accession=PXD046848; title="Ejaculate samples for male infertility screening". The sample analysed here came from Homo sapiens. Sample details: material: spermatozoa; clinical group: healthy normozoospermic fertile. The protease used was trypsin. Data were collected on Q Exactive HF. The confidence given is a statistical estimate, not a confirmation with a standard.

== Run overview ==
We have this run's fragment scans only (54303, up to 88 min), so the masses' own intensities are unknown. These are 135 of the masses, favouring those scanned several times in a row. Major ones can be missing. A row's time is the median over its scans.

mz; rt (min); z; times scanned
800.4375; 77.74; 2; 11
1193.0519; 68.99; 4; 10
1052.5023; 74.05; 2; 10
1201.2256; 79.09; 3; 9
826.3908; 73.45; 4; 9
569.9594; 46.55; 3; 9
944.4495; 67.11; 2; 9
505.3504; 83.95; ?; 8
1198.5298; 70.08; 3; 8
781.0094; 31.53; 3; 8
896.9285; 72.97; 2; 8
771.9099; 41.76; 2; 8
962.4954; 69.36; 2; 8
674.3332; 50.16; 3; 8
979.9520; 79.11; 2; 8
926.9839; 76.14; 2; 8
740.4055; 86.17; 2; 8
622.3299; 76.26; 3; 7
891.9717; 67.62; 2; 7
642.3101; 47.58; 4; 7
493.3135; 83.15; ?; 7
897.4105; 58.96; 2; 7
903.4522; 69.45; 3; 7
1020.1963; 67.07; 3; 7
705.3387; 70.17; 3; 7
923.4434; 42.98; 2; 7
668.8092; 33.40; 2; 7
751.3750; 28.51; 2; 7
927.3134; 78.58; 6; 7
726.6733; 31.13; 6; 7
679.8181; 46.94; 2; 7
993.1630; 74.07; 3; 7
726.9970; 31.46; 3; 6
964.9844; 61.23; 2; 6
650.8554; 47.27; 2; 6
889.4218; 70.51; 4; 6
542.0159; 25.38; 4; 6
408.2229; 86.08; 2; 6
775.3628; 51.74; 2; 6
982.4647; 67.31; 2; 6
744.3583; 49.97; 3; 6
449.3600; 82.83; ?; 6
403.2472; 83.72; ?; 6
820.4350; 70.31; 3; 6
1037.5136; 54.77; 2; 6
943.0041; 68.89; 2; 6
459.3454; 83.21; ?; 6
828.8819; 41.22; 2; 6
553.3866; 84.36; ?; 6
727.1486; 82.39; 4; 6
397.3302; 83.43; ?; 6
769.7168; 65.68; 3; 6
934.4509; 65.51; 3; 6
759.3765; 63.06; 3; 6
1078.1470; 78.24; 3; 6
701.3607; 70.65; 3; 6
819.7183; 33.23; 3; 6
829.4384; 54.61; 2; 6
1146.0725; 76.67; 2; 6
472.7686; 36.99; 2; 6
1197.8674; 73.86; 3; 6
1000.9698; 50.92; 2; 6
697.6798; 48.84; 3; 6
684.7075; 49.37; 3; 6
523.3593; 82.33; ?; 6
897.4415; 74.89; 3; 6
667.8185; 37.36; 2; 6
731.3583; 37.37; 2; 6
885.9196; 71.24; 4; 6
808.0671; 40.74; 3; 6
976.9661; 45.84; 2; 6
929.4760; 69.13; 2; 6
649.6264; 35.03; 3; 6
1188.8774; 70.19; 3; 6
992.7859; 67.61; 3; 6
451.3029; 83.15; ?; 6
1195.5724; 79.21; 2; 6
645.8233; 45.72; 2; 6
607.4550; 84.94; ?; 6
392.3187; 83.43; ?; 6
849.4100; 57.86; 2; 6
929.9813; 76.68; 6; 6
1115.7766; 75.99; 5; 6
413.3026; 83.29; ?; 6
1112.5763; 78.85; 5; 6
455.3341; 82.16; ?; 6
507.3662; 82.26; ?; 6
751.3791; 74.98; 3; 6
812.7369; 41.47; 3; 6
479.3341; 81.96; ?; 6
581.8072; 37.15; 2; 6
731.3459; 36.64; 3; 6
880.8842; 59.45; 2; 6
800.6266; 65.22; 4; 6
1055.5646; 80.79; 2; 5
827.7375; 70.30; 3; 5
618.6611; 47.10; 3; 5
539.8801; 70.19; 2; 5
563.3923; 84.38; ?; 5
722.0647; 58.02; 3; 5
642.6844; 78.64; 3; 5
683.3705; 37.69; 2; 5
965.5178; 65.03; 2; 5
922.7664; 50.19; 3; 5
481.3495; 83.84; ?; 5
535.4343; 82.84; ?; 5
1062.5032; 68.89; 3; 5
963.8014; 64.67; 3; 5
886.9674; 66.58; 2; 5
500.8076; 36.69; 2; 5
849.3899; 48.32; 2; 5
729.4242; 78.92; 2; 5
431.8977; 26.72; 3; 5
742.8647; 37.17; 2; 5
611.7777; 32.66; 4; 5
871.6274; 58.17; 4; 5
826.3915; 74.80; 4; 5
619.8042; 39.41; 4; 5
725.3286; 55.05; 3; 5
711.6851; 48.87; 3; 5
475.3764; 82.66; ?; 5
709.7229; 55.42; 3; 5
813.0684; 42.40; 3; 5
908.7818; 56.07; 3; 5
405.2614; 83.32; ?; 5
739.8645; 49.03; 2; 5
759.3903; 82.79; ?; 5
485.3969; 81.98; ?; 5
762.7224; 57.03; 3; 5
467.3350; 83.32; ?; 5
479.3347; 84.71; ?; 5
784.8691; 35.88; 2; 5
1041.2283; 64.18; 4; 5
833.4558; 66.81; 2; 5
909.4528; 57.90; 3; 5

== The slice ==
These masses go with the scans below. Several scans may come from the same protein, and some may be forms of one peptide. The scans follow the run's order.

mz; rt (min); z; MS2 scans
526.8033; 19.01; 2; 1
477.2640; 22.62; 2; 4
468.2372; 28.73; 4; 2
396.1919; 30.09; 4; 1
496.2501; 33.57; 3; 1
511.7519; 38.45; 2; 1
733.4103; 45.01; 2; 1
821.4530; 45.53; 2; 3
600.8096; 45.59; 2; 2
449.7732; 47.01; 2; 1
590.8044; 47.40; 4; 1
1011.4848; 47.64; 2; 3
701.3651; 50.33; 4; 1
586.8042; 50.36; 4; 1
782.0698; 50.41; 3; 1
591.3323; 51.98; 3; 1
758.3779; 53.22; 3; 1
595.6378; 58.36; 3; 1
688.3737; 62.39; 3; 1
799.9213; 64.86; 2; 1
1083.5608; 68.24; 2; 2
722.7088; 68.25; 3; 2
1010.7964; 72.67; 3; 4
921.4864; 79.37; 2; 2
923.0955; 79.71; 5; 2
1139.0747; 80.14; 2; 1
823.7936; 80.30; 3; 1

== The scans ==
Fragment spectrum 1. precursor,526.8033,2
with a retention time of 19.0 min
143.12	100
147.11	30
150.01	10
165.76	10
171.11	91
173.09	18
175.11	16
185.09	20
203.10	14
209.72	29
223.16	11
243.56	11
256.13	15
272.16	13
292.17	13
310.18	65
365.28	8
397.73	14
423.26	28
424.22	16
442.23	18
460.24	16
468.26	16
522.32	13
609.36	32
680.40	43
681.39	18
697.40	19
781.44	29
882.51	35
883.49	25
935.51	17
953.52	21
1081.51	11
Match: VATTASVIYK (prob. 99%)
Source protein: Testis-expressed protein 50 (TEX50, A0A1B0GTY4)
Fragment matches: 143.12 a2+; 171.11 b2+; 310.18 y2+; 680.40 y6+; 882.51 y8+; 609.36 y5+; 147.11 y1+; 781.44 y7+; 423.26 y3+; 953.52 y9+; 185.09 int. TT-H2O; 173.09 int. AT; 935.51 y9-H2O+; 468.26 y9-H2O++; 203.10 int. TT; 272.16 b3+; 292.17 y2-H2O+; 522.32 y4+

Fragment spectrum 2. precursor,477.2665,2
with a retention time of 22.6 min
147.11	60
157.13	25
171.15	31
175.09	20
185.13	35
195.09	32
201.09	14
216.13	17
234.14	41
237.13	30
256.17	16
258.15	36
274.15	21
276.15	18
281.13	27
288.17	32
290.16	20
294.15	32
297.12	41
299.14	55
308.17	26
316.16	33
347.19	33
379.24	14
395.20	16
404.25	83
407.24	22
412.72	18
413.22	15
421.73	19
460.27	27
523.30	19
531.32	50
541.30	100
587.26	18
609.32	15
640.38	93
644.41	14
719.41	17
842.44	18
Match: GRAGAHGLSK (prob. 45%); something else (prob. 55%)
Source protein: Retinoic acid-induced protein 1 (RAI1, Q7Z5J4), if the peptide is right
Fragment matches: 541.30 y5+; 404.25 y4+; 147.11 y1+; 234.14 y2+; 258.15 int. GLS; 308.17 int. HGL; 523.30 y5-H2O+; 216.13 y2-H2O+; 395.20 b9-H2O++; 413.22 b5+

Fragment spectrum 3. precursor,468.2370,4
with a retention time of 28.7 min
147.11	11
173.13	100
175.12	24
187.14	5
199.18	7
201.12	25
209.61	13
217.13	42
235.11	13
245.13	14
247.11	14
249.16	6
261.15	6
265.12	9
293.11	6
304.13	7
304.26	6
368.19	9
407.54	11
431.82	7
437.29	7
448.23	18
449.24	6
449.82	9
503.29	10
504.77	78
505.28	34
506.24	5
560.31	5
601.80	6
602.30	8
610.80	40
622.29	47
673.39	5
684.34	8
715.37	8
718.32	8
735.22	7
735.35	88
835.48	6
Match: EYIPFPDHRPDQISR (prob. 99%)
Source protein: Cilia- and flagella-associated protein 107 (CFAP107, Q8N1D5)
Fragment matches: 504.77 y8++; 610.80 y10++; 175.12 y1+; 245.13 y2-NH3+; 407.54 y10+++; 503.29 y4+; 265.12 a2+; 684.34 y11++; 602.30 y10-H2O++ M+1; 715.37 y6+; 293.11 b2+; 601.80 y10-H2O++; 506.24 int. PDHR

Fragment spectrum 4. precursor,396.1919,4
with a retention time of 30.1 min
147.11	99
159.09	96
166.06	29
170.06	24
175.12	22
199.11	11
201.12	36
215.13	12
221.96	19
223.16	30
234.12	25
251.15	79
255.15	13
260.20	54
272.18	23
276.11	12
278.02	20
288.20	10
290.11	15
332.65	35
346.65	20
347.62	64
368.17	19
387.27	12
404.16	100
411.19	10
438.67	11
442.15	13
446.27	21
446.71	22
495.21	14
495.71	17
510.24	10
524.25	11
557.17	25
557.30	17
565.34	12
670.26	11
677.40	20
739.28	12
Match: LHC(+57.02)SGHDLSEWLK (prob. 99%)
Source protein: Sperm acrosome-associated protein 5 (SPACA5, Q96QH8)
Fragment matches: 404.16 b7++; 147.11 y1+; 159.09 imm W; 251.15 b2+; 260.20 y2+; 201.12 int. LS; 223.16 a2+; 446.27 y3+; 346.65 b6++; 557.30 y4-H2O+; 495.71 b9-H2O++ M+1; 495.21 b9-H2O++; 442.15 int. HC(+57.02)SG; 215.13 y3-NH3++

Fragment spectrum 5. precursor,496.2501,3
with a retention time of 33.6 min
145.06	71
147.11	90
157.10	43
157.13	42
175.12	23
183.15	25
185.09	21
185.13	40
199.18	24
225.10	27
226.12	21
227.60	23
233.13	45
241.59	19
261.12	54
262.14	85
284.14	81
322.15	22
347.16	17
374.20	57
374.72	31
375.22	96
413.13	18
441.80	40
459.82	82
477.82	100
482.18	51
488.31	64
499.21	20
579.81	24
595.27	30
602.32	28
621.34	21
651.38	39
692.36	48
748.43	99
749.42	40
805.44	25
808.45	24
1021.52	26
Match: GSPSHC(+57.02)LPYLLDK (prob. 99%)
Source protein: Testis-expressed protein 50 (TEX50, A0A1B0GTY4)
Fragment matches: 748.43 y6+; 375.22 y3+; 147.11 y1+; 262.14 y2+; 145.06 b2+; 488.31 y4+; 482.18 int. PSHC(+57.02); 651.38 y5+; 374.72 y6++; 602.32 int. PYLLD; 1021.52 y8+; 579.81 y9++; 322.15 int. PSH

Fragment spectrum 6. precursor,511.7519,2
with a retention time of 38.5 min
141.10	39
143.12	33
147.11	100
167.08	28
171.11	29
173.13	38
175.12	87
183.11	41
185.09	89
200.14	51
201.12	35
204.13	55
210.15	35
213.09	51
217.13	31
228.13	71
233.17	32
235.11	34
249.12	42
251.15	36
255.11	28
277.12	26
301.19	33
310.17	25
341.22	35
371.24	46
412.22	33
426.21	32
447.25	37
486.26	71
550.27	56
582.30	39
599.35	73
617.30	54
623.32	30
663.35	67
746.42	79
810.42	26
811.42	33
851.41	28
Match: DPFLDM(+15.99)IR (prob. 99%)
Source protein: Protein WFDC9 (WFDC9, Q8NEX5)
Fragment matches: 185.09 a2+; 175.12 y1+; 746.42 y6-CH4SO+; 599.35 y5-CH4SO+; 486.26 y4-CH4SO+; 663.35 y5+; 550.27 y4+; 213.09 b2+; 371.24 y3-CH4SO+; 810.42 y6+

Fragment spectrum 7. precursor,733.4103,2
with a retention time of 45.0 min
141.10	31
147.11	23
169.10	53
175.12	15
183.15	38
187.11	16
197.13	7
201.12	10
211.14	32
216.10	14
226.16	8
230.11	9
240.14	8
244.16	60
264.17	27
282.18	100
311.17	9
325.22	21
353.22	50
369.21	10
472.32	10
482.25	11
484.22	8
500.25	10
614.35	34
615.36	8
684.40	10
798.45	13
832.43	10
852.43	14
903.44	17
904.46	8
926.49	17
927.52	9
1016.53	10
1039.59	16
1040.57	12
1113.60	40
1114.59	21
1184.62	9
Match: APLAPLASMPSSVPK (prob. 99%)
Source protein: Putative protein SPATA31J1 (SPATA31J1, A6NFR6)
Fragment matches: 282.18 b3+; 244.16 y2+; 169.10 b2+; 353.22 b4+; 1113.60 y11+; 183.15 int. PL-CO; 614.35 y6+; 211.14 int. PL; 141.10 a2+; 264.17 b3-H2O+; 147.11 y1+; 325.22 y3-H2O+; 187.11 int. SV; 500.25 y10-NH3++; 369.21 int. PLAS; 832.43 y8+; 1184.62 y12+; 226.16 y2-H2O+; 197.13 int. VP

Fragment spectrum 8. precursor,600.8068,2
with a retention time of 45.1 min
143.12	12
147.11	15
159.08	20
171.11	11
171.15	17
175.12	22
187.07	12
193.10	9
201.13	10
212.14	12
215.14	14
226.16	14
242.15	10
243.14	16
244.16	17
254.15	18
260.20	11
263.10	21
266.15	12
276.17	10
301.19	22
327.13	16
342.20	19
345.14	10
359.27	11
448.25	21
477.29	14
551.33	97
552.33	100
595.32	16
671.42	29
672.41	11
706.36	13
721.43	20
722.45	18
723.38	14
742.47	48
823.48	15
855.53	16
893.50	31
Match: SGYGIQFFGPK (prob. 99%)
Source protein: MORN repeat-containing protein 3 (MORN3, Q6PF18)
Fragment matches: 893.50 y8+; 301.19 y3+; 448.25 y4+; 244.16 y2+; 595.32 y5+; 147.11 y1+; 723.38 y6+; 226.16 y2-H2O+; 706.36 y6-NH3+

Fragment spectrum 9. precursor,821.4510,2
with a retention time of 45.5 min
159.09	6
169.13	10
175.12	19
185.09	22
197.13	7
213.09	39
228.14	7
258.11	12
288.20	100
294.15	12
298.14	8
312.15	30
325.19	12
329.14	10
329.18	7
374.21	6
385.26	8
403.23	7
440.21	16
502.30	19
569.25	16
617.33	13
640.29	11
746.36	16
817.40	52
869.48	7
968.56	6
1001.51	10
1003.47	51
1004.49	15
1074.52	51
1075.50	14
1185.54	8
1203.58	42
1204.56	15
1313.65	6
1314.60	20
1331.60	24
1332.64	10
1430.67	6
Match: GVIGTM(+15.99)VVNAEGIPIR (prob. 90%)
Source protein: Dynein light chain roadblock-type 2 (DYNLRB2, Q8TF09)
Fragment matches: 288.20 y2+; 175.12 y1+; 385.26 y3+; 869.48 y8+; 968.56 y9+

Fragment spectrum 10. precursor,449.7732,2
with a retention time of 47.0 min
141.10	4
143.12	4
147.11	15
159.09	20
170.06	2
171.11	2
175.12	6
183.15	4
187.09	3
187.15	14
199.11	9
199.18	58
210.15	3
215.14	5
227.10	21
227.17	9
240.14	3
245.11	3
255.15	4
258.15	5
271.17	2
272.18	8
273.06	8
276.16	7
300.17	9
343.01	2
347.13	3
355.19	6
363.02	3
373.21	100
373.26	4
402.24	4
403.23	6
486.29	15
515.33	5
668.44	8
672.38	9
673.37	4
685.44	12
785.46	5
Match: LLWLPEK (prob. 99%)
Source protein: Cilia- and flagella-associated protein 107 (CFAP107, Q8N1D5)
Fragment matches: 373.21 y3+; 199.18 a2+; 227.10 int. PE; 159.09 imm W; 147.11 y1+; 486.29 y4+; 199.11 int. PE-CO; 672.38 y5+; 300.17 int. LW; 227.17 b2+; 272.18 int. LW-CO; 276.16 y2+; 355.19 y3-H2O+; 258.15 y2-H2O+; 785.46 y6+

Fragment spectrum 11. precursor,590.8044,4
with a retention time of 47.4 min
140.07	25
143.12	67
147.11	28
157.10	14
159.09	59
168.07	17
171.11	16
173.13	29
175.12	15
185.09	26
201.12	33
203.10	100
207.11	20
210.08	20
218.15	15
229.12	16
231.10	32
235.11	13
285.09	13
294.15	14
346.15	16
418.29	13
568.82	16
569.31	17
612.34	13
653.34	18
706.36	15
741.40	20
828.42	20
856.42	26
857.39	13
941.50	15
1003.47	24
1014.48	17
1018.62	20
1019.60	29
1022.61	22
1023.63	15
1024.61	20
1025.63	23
Match: TTLDNSTTVQYAGLLHHLTM(+15.99)K (prob. 60%); something else (prob. 40%)
Source protein: Dynein light chain roadblock-type 2 (DYNLRB2, Q8TF09), if the peptide is right
Fragment matches: 203.10 b2+; 147.11 y1+; 185.09 b2-H2O+; 1014.48 y18-NH3++; 568.82 y10++; 294.15 y2+

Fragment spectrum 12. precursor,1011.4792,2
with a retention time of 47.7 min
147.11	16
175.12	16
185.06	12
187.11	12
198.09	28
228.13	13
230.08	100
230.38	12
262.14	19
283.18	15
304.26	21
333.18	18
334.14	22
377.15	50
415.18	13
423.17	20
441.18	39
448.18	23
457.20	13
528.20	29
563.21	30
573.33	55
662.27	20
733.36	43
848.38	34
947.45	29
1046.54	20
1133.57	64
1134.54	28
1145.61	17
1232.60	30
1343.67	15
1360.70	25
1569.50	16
Match: DNFADVQVSVVDC(+57.02)PDLTK (prob. 99%)
Source protein: Ester hydrolase C11orf54 (C11orf54, Q9H0W9)
Fragment matches: 230.08 b2+; 1133.57 y10+; 573.33 y5+; 377.15 b3+; 733.36 y6+; 848.38 y7+; 563.21 b5+; 1232.60 y11+; 947.45 y8+; 1360.70 y12+; 448.18 b4+; 334.14 int. FAD; 662.27 b6+; 1046.54 y9+; 147.11 y1+; 1343.67 y12-NH3+; 228.13 int. VQ; 187.11 int. VS

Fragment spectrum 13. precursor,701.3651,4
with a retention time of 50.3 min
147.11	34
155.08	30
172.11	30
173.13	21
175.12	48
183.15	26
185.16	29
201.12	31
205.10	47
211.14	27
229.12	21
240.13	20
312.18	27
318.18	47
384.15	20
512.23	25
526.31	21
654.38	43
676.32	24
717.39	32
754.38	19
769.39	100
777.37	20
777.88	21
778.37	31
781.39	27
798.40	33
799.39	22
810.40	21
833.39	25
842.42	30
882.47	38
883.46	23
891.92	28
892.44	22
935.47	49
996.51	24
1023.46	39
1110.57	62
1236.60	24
Match: QASLEKPGNDLESPLINNIDQTLHR (prob. 90%)
Source protein: Testis-expressed protein 50 (TEX50, A0A1B0GTY4)
Fragment matches: 769.39 y6+; 1110.57 y9+; 175.12 y1+; 654.38 y5+; 1023.46 b10-NH3+; 882.47 y7+; 717.39 y12++; 201.12 int. SL; 155.08 int. PG; 172.11 a2+; 211.14 int. PL; 781.39 b15-H2O++; 312.18 y2+; 183.15 int. PL-CO; 512.23 b5-NH3+; 996.51 y8+; 676.32 b13-H2O++; 229.12 int. DL; 173.13 int. SL-CO; 526.31 y4+; 384.15 int. PGND

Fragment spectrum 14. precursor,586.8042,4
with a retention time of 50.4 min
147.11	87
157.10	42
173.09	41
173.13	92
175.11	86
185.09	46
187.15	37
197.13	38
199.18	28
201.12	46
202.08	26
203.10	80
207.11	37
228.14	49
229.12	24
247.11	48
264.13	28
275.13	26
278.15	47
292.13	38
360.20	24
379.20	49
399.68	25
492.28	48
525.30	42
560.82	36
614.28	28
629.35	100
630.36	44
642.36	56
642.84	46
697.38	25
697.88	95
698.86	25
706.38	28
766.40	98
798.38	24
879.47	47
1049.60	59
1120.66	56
Match: TTLDNSTTVQYAGLLHHLTMK (prob. 99%)
Source protein: Dynein light chain roadblock-type 2 (DYNLRB2, Q8TF09)
Fragment matches: 629.35 y5+; 766.40 y6+; 697.88 y12-NH3++; 173.13 int. TV-CO; 147.11 y1+; 175.11 a2+; 203.10 b2+; 1049.60 y9+; 642.36 y11++; 379.20 y3+; 228.14 int. VQ; 492.28 y4+; 879.47 y7+; 278.15 y2+; 201.12 int. TV; 185.09 b2-H2O+; 525.30 y9++; 292.13 int. QY; 560.82 y10++; 264.13 int. QY-CO; 614.28 b6-H2O+; 706.38 y12++; 202.08 int. NS; 275.13 int. HH; 697.38 y12-H2O++; 229.12 int. LD

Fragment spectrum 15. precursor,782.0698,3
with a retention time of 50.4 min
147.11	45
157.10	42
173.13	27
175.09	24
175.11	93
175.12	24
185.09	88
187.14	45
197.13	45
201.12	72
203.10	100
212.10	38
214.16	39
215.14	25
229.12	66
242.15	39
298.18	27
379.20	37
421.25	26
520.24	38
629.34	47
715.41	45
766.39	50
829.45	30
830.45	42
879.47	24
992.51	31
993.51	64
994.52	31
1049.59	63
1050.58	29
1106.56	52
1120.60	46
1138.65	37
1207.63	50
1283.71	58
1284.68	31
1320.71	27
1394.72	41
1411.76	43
The same neutral mass as scan 14, in a different charge state and at about the same time. Shared peaks include scan 14's b2+, y1+, y3+, y5+, y6+, y7+ and y9+.
Match: TTLDNSTTVQYAGLLHHLTMK (prob. 90%)
Source protein: Dynein light chain roadblock-type 2 (DYNLRB2, Q8TF09)
Fragment matches: 203.10 b2+; 175.11 a2+; 185.09 b2-H2O+; 201.12 int. TV; 229.12 int. LD; 1049.59 y9+; 1283.71 y11+; 766.39 y6+; 629.34 y5+; 187.14 int. TL-CO; 197.13 int. TL-H2O; 147.11 y1+; 1411.76 y12+; 1394.72 y12-NH3+; 242.15 int. AGL; 379.20 y3+; 298.18 b3-H2O+; 173.13 int. TV-CO; 215.14 int. TL; 879.47 y7+

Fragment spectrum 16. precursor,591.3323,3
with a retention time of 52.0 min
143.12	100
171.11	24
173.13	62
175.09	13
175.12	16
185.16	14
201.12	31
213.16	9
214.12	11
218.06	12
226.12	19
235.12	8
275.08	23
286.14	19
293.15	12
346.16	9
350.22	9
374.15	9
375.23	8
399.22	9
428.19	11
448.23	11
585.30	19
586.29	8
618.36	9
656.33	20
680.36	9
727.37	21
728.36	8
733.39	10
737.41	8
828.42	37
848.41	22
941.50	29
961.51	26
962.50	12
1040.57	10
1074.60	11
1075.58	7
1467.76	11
Match: TVVLGDLLIDDKDTVR (prob. 99%)
Source protein: 5'(3')-deoxyribonucleotidase, cytosolic type (NT5C, Q8TCD5)
Fragment matches: 173.13 a2+; 201.12 b2+; 961.51 y8+; 848.41 y7+; 286.14 int. LGD; 175.12 y1+; 1074.60 y9+; 733.39 y6+; 618.36 y5+; 680.36 y12++; 375.23 y3+

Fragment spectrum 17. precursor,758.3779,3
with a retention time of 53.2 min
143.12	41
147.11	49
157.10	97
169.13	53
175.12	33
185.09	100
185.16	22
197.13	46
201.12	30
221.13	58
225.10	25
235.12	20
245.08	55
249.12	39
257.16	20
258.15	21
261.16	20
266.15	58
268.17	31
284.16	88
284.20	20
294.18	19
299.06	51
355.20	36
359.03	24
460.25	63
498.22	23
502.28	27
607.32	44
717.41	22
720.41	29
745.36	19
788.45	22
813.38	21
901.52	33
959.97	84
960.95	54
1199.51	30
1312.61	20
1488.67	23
Match: SPVAPPVHAQDC(+57.02)FFLFGQQK (prob. 90%)
Source protein: Uncharacterized protein C1orf202 (C1orf202, A0A1W2PPE3)
Fragment matches: 185.09 b2+; 157.10 a2+; 284.16 b3+; 959.97 y16++; 460.25 y4+; 266.15 b3-H2O+; 169.13 int. PV-CO; 147.11 y1+; 197.13 int. PV; 607.32 y5+; 355.20 b4+; 720.41 y6+; 502.28 int. PPVHA; 1488.67 y12+; 258.15 y2-NH3+; 813.38 y13++; 261.16 int. FL; 257.16 y2-H2O+; 294.18 int. PPV

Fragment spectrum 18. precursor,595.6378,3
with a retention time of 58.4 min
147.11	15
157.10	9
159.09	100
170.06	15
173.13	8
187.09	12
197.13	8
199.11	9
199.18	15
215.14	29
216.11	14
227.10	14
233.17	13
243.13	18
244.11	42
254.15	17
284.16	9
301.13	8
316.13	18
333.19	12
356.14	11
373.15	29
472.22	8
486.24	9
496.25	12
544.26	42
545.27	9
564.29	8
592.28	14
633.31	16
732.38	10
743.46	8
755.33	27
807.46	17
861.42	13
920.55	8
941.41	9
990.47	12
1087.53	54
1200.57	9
Match: VGWEILPEEVHYWK (prob. 99%)
Source protein: Testis-expressed protein 50 (TEX50, A0A1B0GTY4)
Fragment matches: 159.09 imm W; 1087.53 y8+; 544.26 y8++; 244.11 int. GW; 373.15 int. GWE; 215.14 int. EI-CO; 755.33 int. PEEVHY; 316.13 int. WE; 243.13 int. EI; 633.31 y4+; 147.11 y1+; 216.11 int. GW-CO; 227.10 int. PE; 861.42 y6+; 990.47 y7+; 333.19 y2+; 496.25 y3+; 356.14 int. PEE; 732.38 y5+; 157.10 b2+; 199.11 int. PE-CO; 472.22 b4+; 301.13 int. HY

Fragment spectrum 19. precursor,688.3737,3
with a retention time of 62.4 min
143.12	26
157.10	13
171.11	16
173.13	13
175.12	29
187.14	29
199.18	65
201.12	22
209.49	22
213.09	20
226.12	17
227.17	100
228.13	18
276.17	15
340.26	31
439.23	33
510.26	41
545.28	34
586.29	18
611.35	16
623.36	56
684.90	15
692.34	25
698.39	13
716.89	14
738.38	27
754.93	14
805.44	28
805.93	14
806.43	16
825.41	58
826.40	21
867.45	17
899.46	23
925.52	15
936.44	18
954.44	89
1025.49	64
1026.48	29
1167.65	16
Match: ILILSGDVNLAESDLAYTR (prob. 99%)
Source protein: Spermine synthase (SMS, P52788)
Fragment matches: 227.17 b2+; 954.44 y8+; 199.18 a2+; 1025.49 y9+; 825.41 y7+; 623.36 y5+; 510.26 y4+; 439.23 y3+; 340.26 b3+; 175.12 y1+; 738.38 y6+; 201.12 int. LS; 936.44 y8-H2O+; 228.13 int. NL; 925.52 b9+; 276.17 y2+; 173.13 int. LS-CO

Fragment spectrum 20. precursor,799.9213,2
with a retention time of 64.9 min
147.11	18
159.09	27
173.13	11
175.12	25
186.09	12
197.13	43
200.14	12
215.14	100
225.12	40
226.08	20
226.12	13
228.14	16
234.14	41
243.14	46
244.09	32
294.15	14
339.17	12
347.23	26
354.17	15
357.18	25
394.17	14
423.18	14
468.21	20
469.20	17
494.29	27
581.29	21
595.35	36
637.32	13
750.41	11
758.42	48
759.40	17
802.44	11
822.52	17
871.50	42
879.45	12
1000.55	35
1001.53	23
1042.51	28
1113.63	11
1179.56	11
Match: ELENLEIYTFLSK (prob. 99%)
Source protein: Putative protein SPATA31J1 (SPATA31J1, A6NFR6)
Fragment matches: 215.14 a2+; 758.42 y6+; 243.14 b2+; 871.50 y7+; 234.14 y2+; 225.12 b2-H2O+; 595.35 y5+; 1000.55 y8+; 494.29 y4+; 347.23 y3+; 357.18 int. LEN; 581.29 b5-H2O+; 468.21 b4-H2O+; 147.11 y1+; 469.20 b4-NH3+; 228.14 int. NL; 354.17 b3-H2O+; 339.17 int. LEN-H2O; 200.14 int. NL-CO; 1113.63 y9+

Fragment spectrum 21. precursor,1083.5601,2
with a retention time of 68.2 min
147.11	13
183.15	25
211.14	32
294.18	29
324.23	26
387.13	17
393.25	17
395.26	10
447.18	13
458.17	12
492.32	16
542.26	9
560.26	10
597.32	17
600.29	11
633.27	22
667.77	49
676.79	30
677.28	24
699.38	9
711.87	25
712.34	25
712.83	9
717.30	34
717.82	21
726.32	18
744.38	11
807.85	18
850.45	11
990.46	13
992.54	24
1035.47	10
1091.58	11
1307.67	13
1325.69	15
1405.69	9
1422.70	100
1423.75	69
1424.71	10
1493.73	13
Match: SDFPLLAPPTNYGLYEQLK (prob. 90%)
Source protein: Cilia- and flagella-associated protein 107 (CFAP107, Q8N1D5)
Fragment matches: 1422.70 y12+; 324.23 int. PLL; 711.87 y12++; 492.32 int. PLLAP; 1325.69 y11+; 447.18 b4+; 147.11 y1+; 1307.67 y11-H2O+; 1493.73 y13+; 850.45 y7+; 744.38 b7+; 560.26 b5+; 395.26 int. PLLA; 1405.69 y12-NH3+; 542.26 b5-H2O+

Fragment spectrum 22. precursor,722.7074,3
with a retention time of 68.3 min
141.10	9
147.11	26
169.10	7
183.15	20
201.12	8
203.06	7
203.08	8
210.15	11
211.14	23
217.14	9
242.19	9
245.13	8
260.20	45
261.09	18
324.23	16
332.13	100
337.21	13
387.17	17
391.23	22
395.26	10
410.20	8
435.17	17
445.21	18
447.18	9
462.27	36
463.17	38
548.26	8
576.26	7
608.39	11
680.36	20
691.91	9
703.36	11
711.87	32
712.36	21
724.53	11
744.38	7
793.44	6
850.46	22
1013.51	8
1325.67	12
The same neutral mass as scan 21, at another charge and at about the same time. Recurring here: scan 21's b4+, b7+, y1+, y7+, y11+ and y12++.
Match: SDFPLLAPPTNYGLYEQLK (prob. 99%)
Source protein: Cilia- and flagella-associated protein 107 (CFAP107, Q8N1D5)
Fragment matches: 332.13 b3-H2O+; 260.20 y2+; 711.87 y12++; 147.11 y1+; 211.14 int. PL; 850.46 y7+; 183.15 int. PL-CO; 680.36 y5+; 324.23 int. PLL; 1325.67 y11+; 703.36 y12-NH3++; 395.26 int. PLLA; 141.10 int. AP-CO; 242.19 y2-H2O+; 447.18 b4+; 1013.51 y8+; 410.20 int. PPTN; 203.06 b2+; 744.38 b7+; 169.10 int. AP; 793.44 y6+

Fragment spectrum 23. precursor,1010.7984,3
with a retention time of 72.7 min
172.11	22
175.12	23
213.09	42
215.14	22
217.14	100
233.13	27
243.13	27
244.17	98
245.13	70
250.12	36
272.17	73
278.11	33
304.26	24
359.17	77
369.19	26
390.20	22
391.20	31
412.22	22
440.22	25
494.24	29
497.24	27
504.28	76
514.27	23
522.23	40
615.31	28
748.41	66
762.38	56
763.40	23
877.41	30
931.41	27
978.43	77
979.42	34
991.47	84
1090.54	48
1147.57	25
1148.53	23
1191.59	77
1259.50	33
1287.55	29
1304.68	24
Match: VPFFDQEDPDSYLEEEDNLPFPYPK (prob. 90%)
Source protein: Uncharacterized protein SPEM2 (SPEM2, Q0P670)
Fragment matches: 244.17 y2+; 978.43 b8+; 504.28 y4+; 748.41 y6+; 1090.54 y9+; 1259.50 b11-H2O+; 877.41 y14++; 390.20 y3-NH3+

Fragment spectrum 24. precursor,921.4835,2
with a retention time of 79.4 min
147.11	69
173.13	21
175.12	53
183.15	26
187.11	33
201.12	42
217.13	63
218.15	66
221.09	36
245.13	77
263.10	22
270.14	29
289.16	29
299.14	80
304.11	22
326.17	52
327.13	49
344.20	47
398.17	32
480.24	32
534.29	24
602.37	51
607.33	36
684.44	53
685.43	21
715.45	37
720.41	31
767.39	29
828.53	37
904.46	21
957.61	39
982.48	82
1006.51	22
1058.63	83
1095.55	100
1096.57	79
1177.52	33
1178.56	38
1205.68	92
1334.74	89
Match: YGSSLEFTELLTLVNR (prob. 99%)
Source protein: Caspase-6 (CASP6, P55212)
Fragment matches: 1205.68 y10+; 1334.74 y11+; 1058.63 y9+; 175.12 y1+; 602.37 y5+; 715.45 y6+; 828.53 y7+; 221.09 b2+; 289.16 y2+

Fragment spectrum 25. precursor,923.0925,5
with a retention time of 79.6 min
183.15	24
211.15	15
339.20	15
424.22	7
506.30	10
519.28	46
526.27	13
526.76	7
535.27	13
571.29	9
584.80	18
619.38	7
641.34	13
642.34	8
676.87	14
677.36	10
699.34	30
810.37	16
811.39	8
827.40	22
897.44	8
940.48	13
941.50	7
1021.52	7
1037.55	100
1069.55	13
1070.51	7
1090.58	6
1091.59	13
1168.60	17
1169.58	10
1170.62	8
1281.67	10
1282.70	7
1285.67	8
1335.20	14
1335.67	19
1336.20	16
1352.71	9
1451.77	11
Match: no confident match

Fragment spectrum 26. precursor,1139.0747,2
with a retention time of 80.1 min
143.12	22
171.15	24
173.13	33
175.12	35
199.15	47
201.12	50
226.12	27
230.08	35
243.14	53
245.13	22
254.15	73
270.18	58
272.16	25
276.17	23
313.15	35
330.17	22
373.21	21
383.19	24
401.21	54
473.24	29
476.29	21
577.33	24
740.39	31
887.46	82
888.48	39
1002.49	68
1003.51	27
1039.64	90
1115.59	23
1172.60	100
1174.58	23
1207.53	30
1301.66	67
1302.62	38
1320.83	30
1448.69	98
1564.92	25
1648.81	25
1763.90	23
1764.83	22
Match: ASLEIDSLFEGIDFYTSITR (prob. 99%)
Source protein: Heat shock 70 kDa protein 1A (HSPA1A, P0DMV8)
Fragment matches: 1172.60 y10+; 1448.69 y12+; 887.46 y7+; 254.15 b3-H2O+; 1002.49 y8+; 1301.66 y11+; 401.21 b4+; 243.14 int. LE; 201.12 int. SL; 175.12 y1+; 173.13 int. SL-CO; 740.39 y6+; 1003.51 y17++; 272.16 b3+; 1648.81 y14+; 577.33 y5+; 383.19 b4-H2O+; 1115.59 y9+; 276.17 y2+; 330.17 int. SLE; 476.29 y4+; 373.21 a4+

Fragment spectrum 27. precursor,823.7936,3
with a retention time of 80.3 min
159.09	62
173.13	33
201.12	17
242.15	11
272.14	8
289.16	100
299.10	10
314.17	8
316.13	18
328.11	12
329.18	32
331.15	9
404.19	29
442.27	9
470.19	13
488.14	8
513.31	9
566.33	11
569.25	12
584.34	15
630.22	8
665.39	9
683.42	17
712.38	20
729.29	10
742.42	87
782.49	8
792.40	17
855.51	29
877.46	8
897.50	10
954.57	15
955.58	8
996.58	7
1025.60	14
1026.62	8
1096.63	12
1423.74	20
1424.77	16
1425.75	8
Match: QVRPGPVYKPAPARN(+0.98)HRPRGGR with an M+2 precursor (prob. 55%); QVRPGPVYKPAPARNHRPRGGR with an M+3 precursor (prob. 5%); something else (prob. 40%)
Source protein: Putative protein SPATA31J1 (SPATA31J1, A6NFR6), if the peptide is right
Fragment matches, taking the likeliest candidate: 289.16 y3+; 1025.60 b9+; 897.50 b8+; 513.31 b9++; 1425.75 y13-NH3+; 272.14 y3-NH3+

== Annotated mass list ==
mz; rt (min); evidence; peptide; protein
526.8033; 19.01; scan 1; VATTASVIYK; TEX50
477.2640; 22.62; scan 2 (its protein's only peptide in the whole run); GRAGAHGLSK (only a guess); RAI1, if the peptide is right (rests on one peptide)
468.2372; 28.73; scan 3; EYIPFPDHRPDQISR; CFAP107
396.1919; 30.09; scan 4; LHC(+57.02)SGHDLSEWLK; SPACA5
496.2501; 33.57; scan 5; GSPSHC(+57.02)LPYLLDK; TEX50
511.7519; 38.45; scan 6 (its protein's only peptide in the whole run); DPFLDM(+15.99)IR; WFDC9 (rests on one peptide)
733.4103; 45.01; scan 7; APLAPLASMPSSVPK; SPATA31J1
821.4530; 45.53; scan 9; GVIGTM(+15.99)VVNAEGIPIR; DYNLRB2
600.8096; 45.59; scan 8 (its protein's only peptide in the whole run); SGYGIQFFGPK; MORN3 (rests on one peptide)
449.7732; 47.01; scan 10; LLWLPEK; CFAP107
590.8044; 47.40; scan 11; TTLDNSTTVQYAGLLHHLTM(+15.99)K (uncertain); DYNLRB2, if the peptide is right
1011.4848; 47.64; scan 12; DNFADVQVSVVDC(+57.02)PDLTK; C11orf54
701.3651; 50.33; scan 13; QASLEKPGNDLESPLINNIDQTLHR; TEX50
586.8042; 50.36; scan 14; TTLDNSTTVQYAGLLHHLTMK; DYNLRB2
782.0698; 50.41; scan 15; TTLDNSTTVQYAGLLHHLTMK; DYNLRB2
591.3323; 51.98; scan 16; TVVLGDLLIDDKDTVR; NT5C
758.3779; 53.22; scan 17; SPVAPPVHAQDC(+57.02)FFLFGQQK; C1orf202
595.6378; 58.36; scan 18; VGWEILPEEVHYWK; TEX50
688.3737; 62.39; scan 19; ILILSGDVNLAESDLAYTR; SMS
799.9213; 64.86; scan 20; ELENLEIYTFLSK; SPATA31J1
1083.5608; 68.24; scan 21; SDFPLLAPPTNYGLYEQLK; CFAP107
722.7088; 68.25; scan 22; SDFPLLAPPTNYGLYEQLK; CFAP107
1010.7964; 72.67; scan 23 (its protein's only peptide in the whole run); VPFFDQEDPDSYLEEEDNLPFPYPK; SPEM2 (rests on one peptide)
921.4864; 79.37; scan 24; YGSSLEFTELLTLVNR; CASP6
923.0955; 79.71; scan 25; not assigned; -
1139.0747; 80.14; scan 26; ASLEIDSLFEGIDFYTSITR; HSPA1A
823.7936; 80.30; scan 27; QVRPGPVYKPAPARN(+0.98)HRPRGGR with an M+2 precursor (uncertain); SPATA31J1, if the peptide is right

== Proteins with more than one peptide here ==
- Scans 1, 5, 13 and 18: 4 peptides of Testis-expressed protein 50 (TEX50, A0A1B0GTY4). These scans cover residues 33-46, 49-61 and 112-146 of its 177 residues.
- Scans 3, 10, 21 and 22: 3 peptides of Cilia- and flagella-associated protein 107 (CFAP107, Q8N1D5). These scans cover residues 53-67 and 122-147 of its 194 residues.
- Scans 7 and 20: 2 peptides of Putative protein SPATA31J1 (SPATA31J1, A6NFR6). These scans cover residues 101-113 and 166-180 of its 353 residues. Scan 27 may belong here too.
- Scans 9, 14 and 15: 2 peptides of Dynein light chain roadblock-type 2 (DYNLRB2, Q8TF09). These scans cover residues 16-52 of its 96 residues. Scan 11 may belong here too.